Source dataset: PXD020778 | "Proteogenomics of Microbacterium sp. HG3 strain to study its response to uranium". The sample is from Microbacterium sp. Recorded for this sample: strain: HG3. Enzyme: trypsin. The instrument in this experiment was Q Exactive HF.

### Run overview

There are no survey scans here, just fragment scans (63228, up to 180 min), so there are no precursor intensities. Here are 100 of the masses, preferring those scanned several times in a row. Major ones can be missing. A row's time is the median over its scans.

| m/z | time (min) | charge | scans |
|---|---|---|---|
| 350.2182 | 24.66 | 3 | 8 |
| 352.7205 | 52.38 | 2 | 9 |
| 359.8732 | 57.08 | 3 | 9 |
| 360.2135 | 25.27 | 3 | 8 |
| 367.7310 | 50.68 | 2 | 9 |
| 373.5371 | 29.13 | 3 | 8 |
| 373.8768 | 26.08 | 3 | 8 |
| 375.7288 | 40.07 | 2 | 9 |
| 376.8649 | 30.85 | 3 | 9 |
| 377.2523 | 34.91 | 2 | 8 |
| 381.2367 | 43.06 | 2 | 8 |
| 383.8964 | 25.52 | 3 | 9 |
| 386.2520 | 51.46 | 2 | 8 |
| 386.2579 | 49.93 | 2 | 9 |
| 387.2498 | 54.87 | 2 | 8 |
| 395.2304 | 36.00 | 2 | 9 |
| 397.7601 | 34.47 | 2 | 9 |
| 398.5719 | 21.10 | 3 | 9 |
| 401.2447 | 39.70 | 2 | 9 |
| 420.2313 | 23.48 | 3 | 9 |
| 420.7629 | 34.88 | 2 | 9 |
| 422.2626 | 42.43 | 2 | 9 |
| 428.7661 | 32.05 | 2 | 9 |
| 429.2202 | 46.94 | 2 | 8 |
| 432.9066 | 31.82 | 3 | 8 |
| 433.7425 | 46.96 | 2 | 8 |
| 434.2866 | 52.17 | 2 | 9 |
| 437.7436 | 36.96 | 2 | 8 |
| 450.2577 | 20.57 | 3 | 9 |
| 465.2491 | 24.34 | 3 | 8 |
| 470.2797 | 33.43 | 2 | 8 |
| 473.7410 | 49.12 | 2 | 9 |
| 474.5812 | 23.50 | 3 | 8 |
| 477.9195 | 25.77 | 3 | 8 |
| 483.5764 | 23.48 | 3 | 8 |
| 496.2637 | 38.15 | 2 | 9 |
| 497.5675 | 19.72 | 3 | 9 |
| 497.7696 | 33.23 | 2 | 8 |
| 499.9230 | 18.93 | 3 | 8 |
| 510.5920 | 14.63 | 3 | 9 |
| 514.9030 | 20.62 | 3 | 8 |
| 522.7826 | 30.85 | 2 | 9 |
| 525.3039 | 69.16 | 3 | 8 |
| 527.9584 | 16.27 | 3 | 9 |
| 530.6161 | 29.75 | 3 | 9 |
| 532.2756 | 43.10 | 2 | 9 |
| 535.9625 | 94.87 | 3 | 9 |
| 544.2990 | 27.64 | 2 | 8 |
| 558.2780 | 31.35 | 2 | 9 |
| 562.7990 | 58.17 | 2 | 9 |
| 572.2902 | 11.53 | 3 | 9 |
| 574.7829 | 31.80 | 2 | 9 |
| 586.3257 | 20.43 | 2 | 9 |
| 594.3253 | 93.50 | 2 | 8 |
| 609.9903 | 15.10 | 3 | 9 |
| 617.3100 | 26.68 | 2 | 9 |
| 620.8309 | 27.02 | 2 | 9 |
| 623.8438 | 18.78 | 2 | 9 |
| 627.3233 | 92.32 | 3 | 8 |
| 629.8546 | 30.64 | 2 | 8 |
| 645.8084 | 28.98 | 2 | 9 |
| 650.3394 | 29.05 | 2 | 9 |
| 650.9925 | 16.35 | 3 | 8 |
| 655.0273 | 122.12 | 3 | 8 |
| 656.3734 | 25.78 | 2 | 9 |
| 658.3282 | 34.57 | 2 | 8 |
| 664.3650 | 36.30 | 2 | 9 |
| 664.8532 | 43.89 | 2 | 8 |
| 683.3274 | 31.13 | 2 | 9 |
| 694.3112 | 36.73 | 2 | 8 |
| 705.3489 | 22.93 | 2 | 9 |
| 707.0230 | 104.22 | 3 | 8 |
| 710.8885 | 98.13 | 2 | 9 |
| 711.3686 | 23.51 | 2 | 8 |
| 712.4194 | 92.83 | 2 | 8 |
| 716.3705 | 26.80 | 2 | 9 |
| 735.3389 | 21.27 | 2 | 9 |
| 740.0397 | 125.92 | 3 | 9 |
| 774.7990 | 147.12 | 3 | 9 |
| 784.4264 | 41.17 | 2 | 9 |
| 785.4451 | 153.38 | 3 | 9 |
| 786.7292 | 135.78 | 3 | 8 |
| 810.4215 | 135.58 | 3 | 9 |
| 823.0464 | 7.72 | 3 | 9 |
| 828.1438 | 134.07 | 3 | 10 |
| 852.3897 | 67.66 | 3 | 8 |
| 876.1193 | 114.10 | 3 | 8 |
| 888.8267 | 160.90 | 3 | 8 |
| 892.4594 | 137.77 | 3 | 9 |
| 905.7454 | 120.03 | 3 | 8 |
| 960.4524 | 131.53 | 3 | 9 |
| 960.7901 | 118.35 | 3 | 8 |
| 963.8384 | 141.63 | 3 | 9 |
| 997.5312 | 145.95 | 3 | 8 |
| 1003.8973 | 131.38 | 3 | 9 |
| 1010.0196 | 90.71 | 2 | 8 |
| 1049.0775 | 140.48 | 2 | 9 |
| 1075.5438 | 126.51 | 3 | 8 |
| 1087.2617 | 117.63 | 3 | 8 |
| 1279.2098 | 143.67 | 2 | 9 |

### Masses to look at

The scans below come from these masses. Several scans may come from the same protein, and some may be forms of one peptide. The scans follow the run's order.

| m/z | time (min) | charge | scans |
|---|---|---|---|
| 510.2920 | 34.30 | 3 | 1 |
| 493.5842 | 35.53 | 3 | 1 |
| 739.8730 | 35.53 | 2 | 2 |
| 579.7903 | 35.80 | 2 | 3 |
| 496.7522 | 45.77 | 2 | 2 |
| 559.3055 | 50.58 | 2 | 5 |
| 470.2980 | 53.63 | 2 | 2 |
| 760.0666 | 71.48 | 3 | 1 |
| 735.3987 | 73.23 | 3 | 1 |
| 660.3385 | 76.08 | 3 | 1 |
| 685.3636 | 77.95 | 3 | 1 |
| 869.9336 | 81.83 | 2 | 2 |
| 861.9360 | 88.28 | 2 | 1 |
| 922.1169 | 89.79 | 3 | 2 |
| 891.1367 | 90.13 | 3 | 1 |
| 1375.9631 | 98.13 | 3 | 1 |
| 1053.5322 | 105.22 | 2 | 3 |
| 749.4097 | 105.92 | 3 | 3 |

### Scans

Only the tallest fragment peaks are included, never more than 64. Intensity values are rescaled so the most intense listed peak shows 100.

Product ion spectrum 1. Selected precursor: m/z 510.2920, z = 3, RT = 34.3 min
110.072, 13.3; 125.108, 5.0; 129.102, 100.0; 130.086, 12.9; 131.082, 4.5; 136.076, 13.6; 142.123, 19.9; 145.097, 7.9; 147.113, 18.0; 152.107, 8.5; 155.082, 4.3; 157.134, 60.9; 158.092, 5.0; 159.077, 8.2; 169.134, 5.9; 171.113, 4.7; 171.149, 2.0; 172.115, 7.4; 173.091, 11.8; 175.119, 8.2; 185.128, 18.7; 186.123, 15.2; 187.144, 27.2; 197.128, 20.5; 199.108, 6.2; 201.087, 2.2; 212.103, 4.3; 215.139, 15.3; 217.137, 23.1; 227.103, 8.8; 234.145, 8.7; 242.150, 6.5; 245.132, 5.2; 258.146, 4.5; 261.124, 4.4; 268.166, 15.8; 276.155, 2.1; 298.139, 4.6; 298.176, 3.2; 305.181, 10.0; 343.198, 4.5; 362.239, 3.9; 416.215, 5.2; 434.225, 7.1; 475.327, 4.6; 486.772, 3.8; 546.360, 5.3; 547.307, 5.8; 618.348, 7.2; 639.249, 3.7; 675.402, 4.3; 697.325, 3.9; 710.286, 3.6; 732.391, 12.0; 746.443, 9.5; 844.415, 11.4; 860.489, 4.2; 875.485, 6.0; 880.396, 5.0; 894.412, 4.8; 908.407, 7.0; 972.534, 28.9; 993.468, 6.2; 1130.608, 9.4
Fragment annotation: y1-H2O (129.102) | y1-NH3 (130.086) | y1 (147.113) | a2 (187.144) | b2-H2O (197.128) | b2 (215.139) | y2 (234.145) | internal AIG (242.150) | b3-H2O (268.166) | internal PEA (298.139) | internal TAIG (343.198) | y3 (362.239) | y4 (475.327) | y9 2+ (486.772) | y5 (546.360) | y6 (675.402) | y7 (746.443) | y8 (875.485) | y9 (972.534) | y11 (1130.608)
Best hit: LTAIGTPEAEALKSK
Reliability: 0.99

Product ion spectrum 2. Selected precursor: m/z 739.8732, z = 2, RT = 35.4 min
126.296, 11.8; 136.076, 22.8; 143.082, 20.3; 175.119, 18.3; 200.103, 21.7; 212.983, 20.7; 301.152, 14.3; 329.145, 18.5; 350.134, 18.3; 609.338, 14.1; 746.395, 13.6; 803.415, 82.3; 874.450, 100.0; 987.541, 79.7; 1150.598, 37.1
Fragment annotation: immonium Y (136.076) | b2 (143.082) | y1 (175.119) | b3 (200.103) | a4 (301.152) | b4 (329.145) | internal GEY (350.134) | y5 (609.338) | y6 (746.395) | y7 (803.415) | y8 (874.450) | y9 (987.541) | y10 (1150.598)
Best hit: AAGEYLAGHTSFVR
Reliability: 0.99

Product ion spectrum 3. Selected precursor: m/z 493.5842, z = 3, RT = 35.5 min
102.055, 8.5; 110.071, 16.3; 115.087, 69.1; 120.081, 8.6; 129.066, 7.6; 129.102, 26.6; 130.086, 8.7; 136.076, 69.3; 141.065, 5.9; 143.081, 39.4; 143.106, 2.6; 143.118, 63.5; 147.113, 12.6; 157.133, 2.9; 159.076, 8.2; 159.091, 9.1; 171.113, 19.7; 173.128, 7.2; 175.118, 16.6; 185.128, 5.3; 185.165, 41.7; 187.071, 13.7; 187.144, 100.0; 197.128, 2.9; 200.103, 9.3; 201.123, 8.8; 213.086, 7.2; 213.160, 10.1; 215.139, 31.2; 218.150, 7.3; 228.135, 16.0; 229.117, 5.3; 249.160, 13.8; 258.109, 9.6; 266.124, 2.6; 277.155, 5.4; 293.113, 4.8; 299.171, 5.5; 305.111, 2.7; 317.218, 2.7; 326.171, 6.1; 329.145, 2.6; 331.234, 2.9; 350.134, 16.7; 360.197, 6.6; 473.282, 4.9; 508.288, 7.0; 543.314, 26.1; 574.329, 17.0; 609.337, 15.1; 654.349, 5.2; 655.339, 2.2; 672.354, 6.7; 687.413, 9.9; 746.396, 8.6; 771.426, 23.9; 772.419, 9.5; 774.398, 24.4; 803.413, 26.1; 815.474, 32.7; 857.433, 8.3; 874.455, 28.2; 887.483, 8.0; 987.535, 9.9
The same neutral mass as scan 2, in a different charge state and at about the same time. The peaks in common include that scan's b3, b4, y1, y5, y6, y7, y8 and y9.
Fragment annotation: immonium E (102.055) | immonium H (110.071) | a2 (115.087) | immonium F (120.081) | immonium Y (136.076) | b2 (143.081) | y1 (175.118) | b3 (200.103) | internal AGE (258.109) | internal AGH (266.124) | b4 (329.145) | internal GEY (350.134) | y4 (508.288) | y5 (609.337) | y6 (746.396) | y7 (803.413) | y8-NH3 (857.433) | y8 (874.455) | y9 (987.535)
Best hit: AAGEYLAGHTSFVR
Reliability: 0.99
Looks chimeric with: TLVEPDIAK (2+, m/z 493.28): y1 (147.113) | b2 (215.139) | y2 (218.150) | y3 (331.234) | y5 (543.314) | y6 (672.354) | y7 (771.426)

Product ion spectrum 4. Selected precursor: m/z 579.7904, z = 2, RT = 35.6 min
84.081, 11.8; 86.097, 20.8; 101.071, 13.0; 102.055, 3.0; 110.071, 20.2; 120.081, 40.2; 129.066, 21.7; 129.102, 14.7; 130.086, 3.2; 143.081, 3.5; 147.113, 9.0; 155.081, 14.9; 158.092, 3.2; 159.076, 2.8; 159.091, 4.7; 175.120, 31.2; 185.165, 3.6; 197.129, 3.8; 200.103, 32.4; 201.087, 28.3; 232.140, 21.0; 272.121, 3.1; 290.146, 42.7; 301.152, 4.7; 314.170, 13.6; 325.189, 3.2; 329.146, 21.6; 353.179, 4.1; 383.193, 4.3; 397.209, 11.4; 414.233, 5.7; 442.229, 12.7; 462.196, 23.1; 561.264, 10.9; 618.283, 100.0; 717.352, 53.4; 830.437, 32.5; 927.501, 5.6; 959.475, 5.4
Fragment annotation: immonium L/I (86.097) | a2 (101.071) | immonium E (102.055) | b2 (129.066) | internal AA (143.081) | y1-NH3 (158.092) | y1 (175.120) | b3 (200.103) | internal AE (201.087) | y2 (290.146) | a4 (301.152) | internal AEL (314.170) | b4 (329.146) | a5 (414.233) | b5 (442.229) | y4 (462.196) | y5 (561.264) | y6 (618.283) | y7 (717.352) | y8 (830.437) | y9 (959.475)
Best hit: GAAELVGVGDDR
Reliability: 0.99

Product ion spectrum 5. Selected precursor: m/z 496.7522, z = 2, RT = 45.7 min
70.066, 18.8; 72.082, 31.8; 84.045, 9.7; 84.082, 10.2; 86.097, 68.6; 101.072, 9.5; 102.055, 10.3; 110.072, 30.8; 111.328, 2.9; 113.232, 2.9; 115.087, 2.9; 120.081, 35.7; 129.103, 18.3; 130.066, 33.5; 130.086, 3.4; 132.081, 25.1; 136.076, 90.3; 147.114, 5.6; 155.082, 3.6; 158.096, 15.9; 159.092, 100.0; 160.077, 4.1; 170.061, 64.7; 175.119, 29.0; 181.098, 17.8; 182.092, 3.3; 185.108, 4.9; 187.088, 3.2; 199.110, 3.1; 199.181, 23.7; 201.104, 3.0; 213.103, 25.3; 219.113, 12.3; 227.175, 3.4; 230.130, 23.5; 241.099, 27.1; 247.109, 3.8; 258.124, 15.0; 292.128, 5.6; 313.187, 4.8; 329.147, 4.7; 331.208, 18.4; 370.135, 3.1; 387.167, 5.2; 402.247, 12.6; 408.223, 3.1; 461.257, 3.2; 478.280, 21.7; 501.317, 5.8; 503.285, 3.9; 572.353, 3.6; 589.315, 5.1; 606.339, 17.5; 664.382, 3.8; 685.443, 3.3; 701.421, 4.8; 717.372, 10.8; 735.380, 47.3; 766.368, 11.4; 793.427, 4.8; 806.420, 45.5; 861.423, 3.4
Fragment annotation: immonium V (72.082) | immonium E-H2O (84.045) | immonium Q (101.072) | immonium E (102.055) | immonium F (120.081) | immonium W (159.092) | y1 (175.119) | a2 (230.130) | b2 (258.124) | internal AEQ (329.147) | y3 (331.208) | b3 (387.167) | y4-NH3 (461.257) | y4 (478.280) | y5-NH3 (589.315) | y5 (606.339) | y6-H2O (717.372) | y6 (735.380) | y7 (806.420)
Best hit: WAEQFGVR
Reliability: 0.99

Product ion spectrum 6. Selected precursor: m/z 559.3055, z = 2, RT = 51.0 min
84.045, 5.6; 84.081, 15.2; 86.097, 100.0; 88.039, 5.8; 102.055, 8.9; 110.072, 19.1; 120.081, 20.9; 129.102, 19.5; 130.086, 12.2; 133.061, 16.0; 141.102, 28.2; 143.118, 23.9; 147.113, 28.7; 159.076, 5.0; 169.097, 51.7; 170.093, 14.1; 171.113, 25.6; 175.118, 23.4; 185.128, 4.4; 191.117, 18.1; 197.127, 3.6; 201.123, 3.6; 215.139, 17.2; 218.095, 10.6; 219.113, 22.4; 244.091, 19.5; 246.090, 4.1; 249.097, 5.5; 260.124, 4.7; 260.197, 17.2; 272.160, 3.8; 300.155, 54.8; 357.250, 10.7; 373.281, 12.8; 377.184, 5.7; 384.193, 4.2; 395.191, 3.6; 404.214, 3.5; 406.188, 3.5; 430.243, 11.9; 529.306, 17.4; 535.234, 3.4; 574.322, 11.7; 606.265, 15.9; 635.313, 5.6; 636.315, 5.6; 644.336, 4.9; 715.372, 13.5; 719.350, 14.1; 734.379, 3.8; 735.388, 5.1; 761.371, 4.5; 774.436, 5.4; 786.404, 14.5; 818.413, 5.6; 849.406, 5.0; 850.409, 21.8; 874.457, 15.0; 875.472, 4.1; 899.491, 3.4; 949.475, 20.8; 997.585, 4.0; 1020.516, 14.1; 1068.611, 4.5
Fragment annotation: immonium L/I (86.097) | immonium D (88.039) | immonium F (120.081) | y1 (175.118) | a2 (191.117) | b2 (219.113) | y4 (430.243) | y5 (529.306) | y6 (644.336) | y7 (715.372) | y8 (786.404) | y9 (899.491)
Best hit: AFLAADVPGTR
Reliability: 0.99

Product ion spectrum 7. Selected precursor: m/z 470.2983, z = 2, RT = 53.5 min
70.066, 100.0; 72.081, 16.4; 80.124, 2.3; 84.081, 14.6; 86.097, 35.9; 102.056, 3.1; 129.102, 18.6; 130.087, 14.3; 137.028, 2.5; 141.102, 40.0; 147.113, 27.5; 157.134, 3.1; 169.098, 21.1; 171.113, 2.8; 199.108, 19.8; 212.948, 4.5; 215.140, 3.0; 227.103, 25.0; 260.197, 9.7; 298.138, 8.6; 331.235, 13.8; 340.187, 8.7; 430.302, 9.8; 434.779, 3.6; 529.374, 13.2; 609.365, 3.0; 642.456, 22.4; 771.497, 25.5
Fragment annotation: immonium P (70.066) | immonium V (72.081) | immonium K-NH3 (84.081) | immonium L/I (86.097) | immonium E (102.056) | y1-H2O (129.102) | y1-NH3 (130.087) | a2 (141.102) | y1 (147.113) | b2 (169.098) | internal VA (171.113) | internal PE-CO (199.108) | internal PE (227.103) | y2 (260.197) | b3 (298.138) | y3 (331.235) | internal PEL (340.187) | y4 (430.302) | y8 2+ (434.779) | y5 (529.374) | b6 (609.365) | y6 (642.456) | y7 (771.497)
Best hit: APELVVALK
Reliability: 0.99

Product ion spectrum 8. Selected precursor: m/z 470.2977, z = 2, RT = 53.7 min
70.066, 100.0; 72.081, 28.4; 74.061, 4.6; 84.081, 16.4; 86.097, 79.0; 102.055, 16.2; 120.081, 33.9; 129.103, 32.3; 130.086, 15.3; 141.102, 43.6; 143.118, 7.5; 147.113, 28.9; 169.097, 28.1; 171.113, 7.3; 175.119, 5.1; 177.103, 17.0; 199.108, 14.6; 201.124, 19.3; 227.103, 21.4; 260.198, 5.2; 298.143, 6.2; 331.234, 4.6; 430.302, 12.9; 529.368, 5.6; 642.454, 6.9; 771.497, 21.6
Same precursor as scan 7 and at about the same time. Shared peaks include that scan's b3, y1, y2, y3, y4, y5, y6 and y7.
Fragment annotation: immonium P (70.066) | immonium V (72.081) | immonium K-NH3 (84.081) | immonium L/I (86.097) | immonium E (102.055) | y1-H2O (129.103) | y1-NH3 (130.086) | a2 (141.102) | internal VA-CO (143.118) | y1 (147.113) | b2 (169.097) | internal VA (171.113) | internal PE-CO (199.108) | internal PE (227.103) | y2 (260.198) | b3 (298.143) | y3 (331.234) | y4 (430.302) | y5 (529.368) | y6 (642.454) | y7 (771.497)
Best hit: APELVVALK
Reliability: 0.99

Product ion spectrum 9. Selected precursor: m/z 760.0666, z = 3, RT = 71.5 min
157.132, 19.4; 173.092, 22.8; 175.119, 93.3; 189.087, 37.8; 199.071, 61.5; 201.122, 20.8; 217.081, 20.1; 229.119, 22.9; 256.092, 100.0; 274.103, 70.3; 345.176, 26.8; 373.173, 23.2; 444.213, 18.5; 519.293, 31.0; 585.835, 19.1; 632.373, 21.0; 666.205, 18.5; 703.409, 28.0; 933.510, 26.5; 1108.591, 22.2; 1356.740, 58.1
Fragment annotation: y1 (175.119) | a2 (189.087) | b2-H2O (199.071) | internal VE-CO (201.122) | b2 (217.081) | internal VE (229.119) | b3-H2O (256.092) | b3 (274.103) | a4 (345.176) | b4 (373.173) | b5 (444.213) | y5 (519.293) | y6 (632.373) | y7 (703.409) | y9 (933.510) | y13 (1356.740)
Best hit: DTGVALVEHPTPQMVAITGSVR
Reliability: 0.90

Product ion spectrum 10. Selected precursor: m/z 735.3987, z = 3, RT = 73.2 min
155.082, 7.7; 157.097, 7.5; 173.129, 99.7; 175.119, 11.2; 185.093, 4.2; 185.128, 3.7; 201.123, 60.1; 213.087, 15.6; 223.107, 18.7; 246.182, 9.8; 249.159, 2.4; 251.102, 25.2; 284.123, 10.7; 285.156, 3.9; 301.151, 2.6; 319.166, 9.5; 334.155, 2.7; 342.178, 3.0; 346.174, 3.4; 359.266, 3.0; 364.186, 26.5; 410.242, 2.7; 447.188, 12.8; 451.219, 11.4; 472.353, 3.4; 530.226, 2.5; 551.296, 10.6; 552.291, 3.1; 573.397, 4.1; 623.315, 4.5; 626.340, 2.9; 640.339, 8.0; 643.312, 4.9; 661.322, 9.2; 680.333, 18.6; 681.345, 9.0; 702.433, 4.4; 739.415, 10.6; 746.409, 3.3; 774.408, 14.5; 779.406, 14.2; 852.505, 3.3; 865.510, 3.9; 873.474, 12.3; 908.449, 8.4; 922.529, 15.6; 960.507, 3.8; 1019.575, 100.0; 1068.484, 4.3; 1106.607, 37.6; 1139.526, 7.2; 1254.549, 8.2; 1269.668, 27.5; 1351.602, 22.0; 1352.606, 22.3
Fragment annotation: none made
Best hit: no reliable match

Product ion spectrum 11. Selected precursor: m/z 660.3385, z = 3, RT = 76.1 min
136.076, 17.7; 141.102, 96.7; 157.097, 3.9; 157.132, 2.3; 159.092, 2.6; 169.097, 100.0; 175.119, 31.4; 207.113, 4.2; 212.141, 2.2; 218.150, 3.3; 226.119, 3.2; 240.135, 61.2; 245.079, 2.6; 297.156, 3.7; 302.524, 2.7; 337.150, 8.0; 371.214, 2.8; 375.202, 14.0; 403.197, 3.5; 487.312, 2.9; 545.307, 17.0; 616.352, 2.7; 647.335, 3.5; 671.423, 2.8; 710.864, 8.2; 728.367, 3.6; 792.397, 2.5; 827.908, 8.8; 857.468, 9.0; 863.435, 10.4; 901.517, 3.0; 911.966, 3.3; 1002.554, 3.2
Fragment annotation: immonium Y (136.076) | b2 (157.097) | y1 (175.119) | internal PAA (240.135) | y3-NH3 (371.214) | internal PAAY (403.197) | y4 (487.312) | y5 (616.352) | y13 2+ (710.864) | y6-NH3 (728.367) | y14 2+ (792.397) | y15 2+ (827.908) | y16 2+ (863.435) | y17 2+ (911.966)
Best hit: GVPAAYGGFETAIEEVGRR
Reliability: 0.90

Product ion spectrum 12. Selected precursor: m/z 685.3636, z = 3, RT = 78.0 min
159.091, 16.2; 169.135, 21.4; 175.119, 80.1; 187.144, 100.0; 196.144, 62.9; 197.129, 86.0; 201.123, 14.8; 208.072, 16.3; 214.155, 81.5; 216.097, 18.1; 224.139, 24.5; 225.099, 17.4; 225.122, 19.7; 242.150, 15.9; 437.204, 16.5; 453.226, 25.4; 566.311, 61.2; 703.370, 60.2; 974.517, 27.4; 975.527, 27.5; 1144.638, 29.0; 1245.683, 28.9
Fragment annotation: y1 (175.119) | internal LS (201.123) | a2 (214.155) | b2-H2O (224.139) | internal SH (225.099) | b2-NH3 (225.122) | b2 (242.150) | y3 (453.226) | y4 (566.311) | y5 (703.370) | y8 (974.517) | y8 M+1 (975.527) | y10 (1144.638) | y11 (1245.683)
Best hit: QIETLSHTGLSALHLMFR
Reliability: 0.90

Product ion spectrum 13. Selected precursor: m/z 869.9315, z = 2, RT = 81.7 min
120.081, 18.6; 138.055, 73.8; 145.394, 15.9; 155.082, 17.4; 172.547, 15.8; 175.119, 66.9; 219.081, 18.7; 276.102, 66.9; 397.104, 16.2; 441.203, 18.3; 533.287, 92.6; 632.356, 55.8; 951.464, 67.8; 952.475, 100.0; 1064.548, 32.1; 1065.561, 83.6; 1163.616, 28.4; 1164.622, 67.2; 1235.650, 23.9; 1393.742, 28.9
Fragment annotation: immonium F (120.081) | b2-CH4SO (155.082) | y1 (175.119) | b2 (219.081) | b3 (276.102) | y4 (533.287) | y5 (632.356) | y8 (951.464) | y9 (1064.548) | y10 (1163.616)
Best hit: AM[Oxidation]GAGTAVIGFDVPFNR
Reliability: 0.99

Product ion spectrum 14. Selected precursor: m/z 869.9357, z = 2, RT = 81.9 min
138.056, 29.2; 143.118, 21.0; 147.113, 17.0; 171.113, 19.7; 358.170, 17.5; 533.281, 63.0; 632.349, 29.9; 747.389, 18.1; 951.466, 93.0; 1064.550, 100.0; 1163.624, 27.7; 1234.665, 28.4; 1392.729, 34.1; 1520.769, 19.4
Same precursor as scan 13 and at about the same time. Shared peaks include scan 13's y4, y5, y8, y9 and y10.
Fragment annotation: internal AV-CO (143.118) | internal AV (171.113) | y4 (533.281) | y5 (632.349) | y6 (747.389) | y8 (951.466) | y9 (1064.550) | y10 (1163.624) | y11 (1234.665) | y13 (1392.729) | y15 (1520.769)
Best hit: AM[Oxidation]GAGTAVIGFDVPFNR
Reliability: 0.99

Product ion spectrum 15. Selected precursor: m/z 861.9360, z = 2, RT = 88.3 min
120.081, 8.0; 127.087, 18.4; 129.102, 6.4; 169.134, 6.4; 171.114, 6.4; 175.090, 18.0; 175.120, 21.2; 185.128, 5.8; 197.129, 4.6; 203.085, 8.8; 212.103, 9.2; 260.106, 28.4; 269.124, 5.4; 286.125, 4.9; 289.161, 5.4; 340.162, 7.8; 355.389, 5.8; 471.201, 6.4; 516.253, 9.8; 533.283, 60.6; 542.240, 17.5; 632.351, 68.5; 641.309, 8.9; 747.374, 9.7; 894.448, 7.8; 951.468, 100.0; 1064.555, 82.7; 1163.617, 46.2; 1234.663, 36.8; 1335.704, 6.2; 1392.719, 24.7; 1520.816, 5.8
Against scan 13, the neutral mass is about 15.99 Da lighter. Recurring here: that scan's y1, y4, y5, y8, y9 and y10. Moved by the same mass: that scan's b2 to 203.085, b3 to 260.106.
Fragment annotation: immonium F (120.081) | internal VP-CO (169.134) | internal AV (171.114) | a2 (175.090) | y1 (175.120) | internal VP (197.129) | b2 (203.085) | b3 (260.106) | y2 (289.161) | b6-H2O (471.201) | y4-NH3 (516.253) | y4 (533.283) | b7-H2O (542.240) | y5 (632.351) | b8-H2O (641.309) | y6 (747.374) | y7 (894.448) | y8 (951.468) | y9 (1064.555) | y10 (1163.617) | y11 (1234.663) | y12 (1335.704) | y13 (1392.719)
Best hit: AMGAGTAVIGFDVPFNR
Reliability: 0.99

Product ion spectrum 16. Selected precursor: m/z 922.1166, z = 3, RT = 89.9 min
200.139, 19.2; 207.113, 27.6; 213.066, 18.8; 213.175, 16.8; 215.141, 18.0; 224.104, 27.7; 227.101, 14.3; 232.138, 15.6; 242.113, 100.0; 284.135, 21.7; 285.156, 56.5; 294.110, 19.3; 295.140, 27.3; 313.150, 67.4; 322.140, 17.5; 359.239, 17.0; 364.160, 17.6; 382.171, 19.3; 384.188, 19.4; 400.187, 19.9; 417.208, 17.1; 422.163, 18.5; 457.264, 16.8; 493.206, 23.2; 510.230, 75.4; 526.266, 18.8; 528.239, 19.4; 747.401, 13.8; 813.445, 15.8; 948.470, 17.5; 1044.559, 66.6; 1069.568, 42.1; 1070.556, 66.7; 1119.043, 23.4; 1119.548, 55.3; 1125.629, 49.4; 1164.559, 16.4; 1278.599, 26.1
Fragment annotation: b3-H2O (224.104) | y2 (232.138) | b3 (242.113) | a4 (285.156) | b4-H2O (295.140) | b4 (313.150) | b5-H2O (382.171) | internal PASQ (384.188) | b5 (400.187) | b6-H2O (510.230) | internal PWLE (526.266) | b6 (528.239) | y19 2+ (1119.043) | y19 2+ M+1 (1119.548) | y10 (1125.629)
Best hit: SGPASQPWLEPDVC[Carbamidomethyl]DVIGELPERGR
Reliability: 0.90

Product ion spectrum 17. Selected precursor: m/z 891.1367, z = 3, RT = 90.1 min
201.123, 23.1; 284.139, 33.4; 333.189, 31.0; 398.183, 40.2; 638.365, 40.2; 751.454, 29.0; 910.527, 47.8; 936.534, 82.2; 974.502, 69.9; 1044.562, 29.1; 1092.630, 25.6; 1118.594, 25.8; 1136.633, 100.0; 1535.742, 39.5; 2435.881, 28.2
Fragment annotation: internal VT (201.123) | internal PW (284.139) | y2 (333.189) | internal PWN (398.183) | b6 (638.365) | b7 (751.454) | b9 (936.534) | y8 (974.502) | b11 (1136.633)
Best hit: REPVGVIGQVTPWNYPLNM[Oxidation]AVWK at M+1
Reliability: 0.75
Next best: REPVGVIGQVTPWN[Deamidated]YPLNM[Oxidation]AVWK (prob. 0.15)

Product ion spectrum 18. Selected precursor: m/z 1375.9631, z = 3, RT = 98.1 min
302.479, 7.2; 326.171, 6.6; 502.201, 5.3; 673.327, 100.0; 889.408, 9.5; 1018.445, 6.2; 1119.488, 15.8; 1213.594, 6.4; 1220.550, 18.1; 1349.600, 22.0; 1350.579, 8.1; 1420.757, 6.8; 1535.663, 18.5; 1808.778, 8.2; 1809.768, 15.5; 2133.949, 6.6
Fragment annotation: internal PEV (326.171) | y7 (673.327) | y9 (889.408) | y10 (1018.445) | y11 (1119.488) | b12-H2O (1213.594) | y12 (1220.550) | y13 (1349.600) | y14 (1535.663) | y16 (1808.778) | y16 M+1 (1809.768) | y19 (2133.949)
Best hit: TDKNTLSEGLTASLQDDTTPEVSWWETTETDPGGDATR at M+1
Reliability: 0.50
Next best: TDKN[Deamidated]TLSEGLTASLQDDTTPEVSWWETTETDPGGDATR (prob. 0.05)

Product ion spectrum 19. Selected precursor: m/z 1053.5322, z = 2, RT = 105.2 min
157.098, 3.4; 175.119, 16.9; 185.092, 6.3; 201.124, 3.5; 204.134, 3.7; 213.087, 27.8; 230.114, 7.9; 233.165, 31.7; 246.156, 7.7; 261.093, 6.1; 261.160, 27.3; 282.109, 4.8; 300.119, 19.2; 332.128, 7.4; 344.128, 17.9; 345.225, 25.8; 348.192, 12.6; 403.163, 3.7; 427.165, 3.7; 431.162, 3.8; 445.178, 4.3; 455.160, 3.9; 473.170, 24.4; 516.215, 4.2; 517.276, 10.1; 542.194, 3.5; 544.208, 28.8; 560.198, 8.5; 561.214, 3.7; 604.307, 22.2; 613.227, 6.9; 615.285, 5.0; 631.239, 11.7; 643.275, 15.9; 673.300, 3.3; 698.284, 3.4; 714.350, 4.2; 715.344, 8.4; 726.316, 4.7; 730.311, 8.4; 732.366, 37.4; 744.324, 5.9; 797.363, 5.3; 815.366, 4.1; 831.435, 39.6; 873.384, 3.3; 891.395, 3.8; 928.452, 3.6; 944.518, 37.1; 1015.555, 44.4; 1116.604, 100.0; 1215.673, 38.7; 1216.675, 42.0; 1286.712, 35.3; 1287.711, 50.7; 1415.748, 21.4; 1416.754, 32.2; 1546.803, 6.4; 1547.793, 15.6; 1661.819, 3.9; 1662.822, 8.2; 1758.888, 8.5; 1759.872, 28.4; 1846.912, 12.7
Fragment annotation: internal SP-CO (157.098) | y1 (175.119) | internal SP (185.092) | internal LS (201.124) | internal PD (213.087) | a2 (233.165) | y2 (246.156) | internal ME (261.093) | b2 (261.160) | internal SPD-H2O (282.109) | internal SPD (300.119) | internal MEA (332.128) | internal PDM (344.128) | y3 (345.225) | b3 (348.192) | internal SPDM (431.162) | internal PDME (473.170) | y5 (517.276) | internal PDMEA (544.208) | y6 (604.307) | internal PDMEAV (643.275) | b6-H2O (673.300) | y7-H2O (714.350) | y7-NH3 (715.344) | y7 (732.366) | y8 (831.435) | b8-H2O (873.384) | b8 (891.395) | y9 (944.518) | y10 (1015.555) | y11 (1116.604) | y12 (1215.673) | y12 M+1 (1216.675) | y13 (1286.712) | y13 M+1 (1287.711) | y14 (1415.748) | y14 M+1 (1416.754) | y15 (1546.803) | y16 (1661.819) | y17 (1758.888)
Best hit: FLSPDMEAVTALVQSGDVAR
Reliability: 0.99

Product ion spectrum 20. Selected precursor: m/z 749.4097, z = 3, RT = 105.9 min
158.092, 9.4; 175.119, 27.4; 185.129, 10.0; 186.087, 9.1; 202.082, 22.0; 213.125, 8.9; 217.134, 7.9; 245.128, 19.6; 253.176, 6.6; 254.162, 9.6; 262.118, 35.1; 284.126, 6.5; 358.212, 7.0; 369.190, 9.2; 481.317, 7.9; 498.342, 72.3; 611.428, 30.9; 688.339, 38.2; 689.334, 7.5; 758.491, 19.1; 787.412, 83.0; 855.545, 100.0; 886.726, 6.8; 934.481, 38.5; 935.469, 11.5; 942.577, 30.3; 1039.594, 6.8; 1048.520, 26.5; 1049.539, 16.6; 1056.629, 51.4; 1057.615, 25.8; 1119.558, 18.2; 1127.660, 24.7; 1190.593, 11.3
Fragment annotation: y1-NH3 (158.092) | y1 (175.119) | internal NA (186.087) | internal NS (202.082) | internal PF-CO (217.134) | internal PF (245.128) | b2 (254.162) | internal FN (262.118) | internal PDA (284.126) | internal PFL (358.212) | b3 (369.190) | y4-NH3 (481.317) | y4 (498.342) | y5 (611.428) | b6 (688.339) | y6 (758.491) | b7 (787.412) | y7 (855.545) | b8 (934.481) | y8 (942.577) | y9-NH3 (1039.594) | b9 (1048.520) | y9 (1056.629) | b10 (1119.558) | y10 (1127.660) | b11 (1190.593)
Best hit: RPDATFVFNAANSPFLPLLR
Reliability: 0.99

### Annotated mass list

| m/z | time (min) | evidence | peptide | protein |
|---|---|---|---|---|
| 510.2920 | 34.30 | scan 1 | LTAIGTPEAEALKSK | - |
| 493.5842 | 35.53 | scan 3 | AAGEYLAGHTSFVR | betB |
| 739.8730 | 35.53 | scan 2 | AAGEYLAGHTSFVR | betB |
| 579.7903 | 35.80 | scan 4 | GAAELVGVGDDR | - |
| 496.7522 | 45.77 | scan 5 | WAEQFGVR | DUF1972 domain-containing protein (A0ACD4B720) |
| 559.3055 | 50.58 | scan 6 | AFLAADVPGTR | - |
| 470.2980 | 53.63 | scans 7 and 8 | APELVVALK | - |
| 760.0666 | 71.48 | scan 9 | DTGVALVEHPTPQMVAITGSVR | betB |
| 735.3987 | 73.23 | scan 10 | unlabelled | - |
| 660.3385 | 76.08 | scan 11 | GVPAAYGGFETAIEEVGRR | DUF1972 domain-containing protein (A0ACD4B720) |
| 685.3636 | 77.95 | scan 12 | QIETLSHTGLSALHLMFR | DUF1972 domain-containing protein (A0ACD4B720) |
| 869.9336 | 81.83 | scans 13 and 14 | AM[Oxidation]GAGTAVIGFDVPFNR | DUF1972 domain-containing protein (A0ACD4B720) |
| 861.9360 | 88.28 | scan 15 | AMGAGTAVIGFDVPFNR | DUF1972 domain-containing protein (A0ACD4B720) |
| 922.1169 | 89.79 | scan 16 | SGPASQPWLEPDVC[Carbamidomethyl]DVIGELPERGR | - |
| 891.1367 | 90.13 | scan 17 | REPVGVIGQVTPWNYPLNM[Oxidation]AVWK at M+1 (uncertain) | betB |
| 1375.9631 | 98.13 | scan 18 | TDKNTLSEGLTASLQDDTTPEVSWWETTETDPGGDATR at M+1 (uncertain) | - |
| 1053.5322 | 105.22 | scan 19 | FLSPDMEAVTALVQSGDVAR | - |
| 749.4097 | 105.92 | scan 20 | RPDATFVFNAANSPFLPLLR | DUF1972 domain-containing protein (A0ACD4B720) |

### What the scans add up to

- Scans 2, 3, 9 and 17: 3 peptides of Gamma-aminobutyraldehyde dehydrogenase (betB, A0A4Y4B6E3, Microbacterium maritypicum). These scans cover residues 132-168 and 215-236 of its 483 residues.
- Scans 5, 11, 12, 13, 14, 15 and 20: 5 peptides of DUF1972 domain-containing protein (NMQ05_02745, A0ACD4B720, Microbacterium maritypicum). These scans cover residues 16-34, 71-88, 90-109, 139-146 and 291-307 of its 398 residues.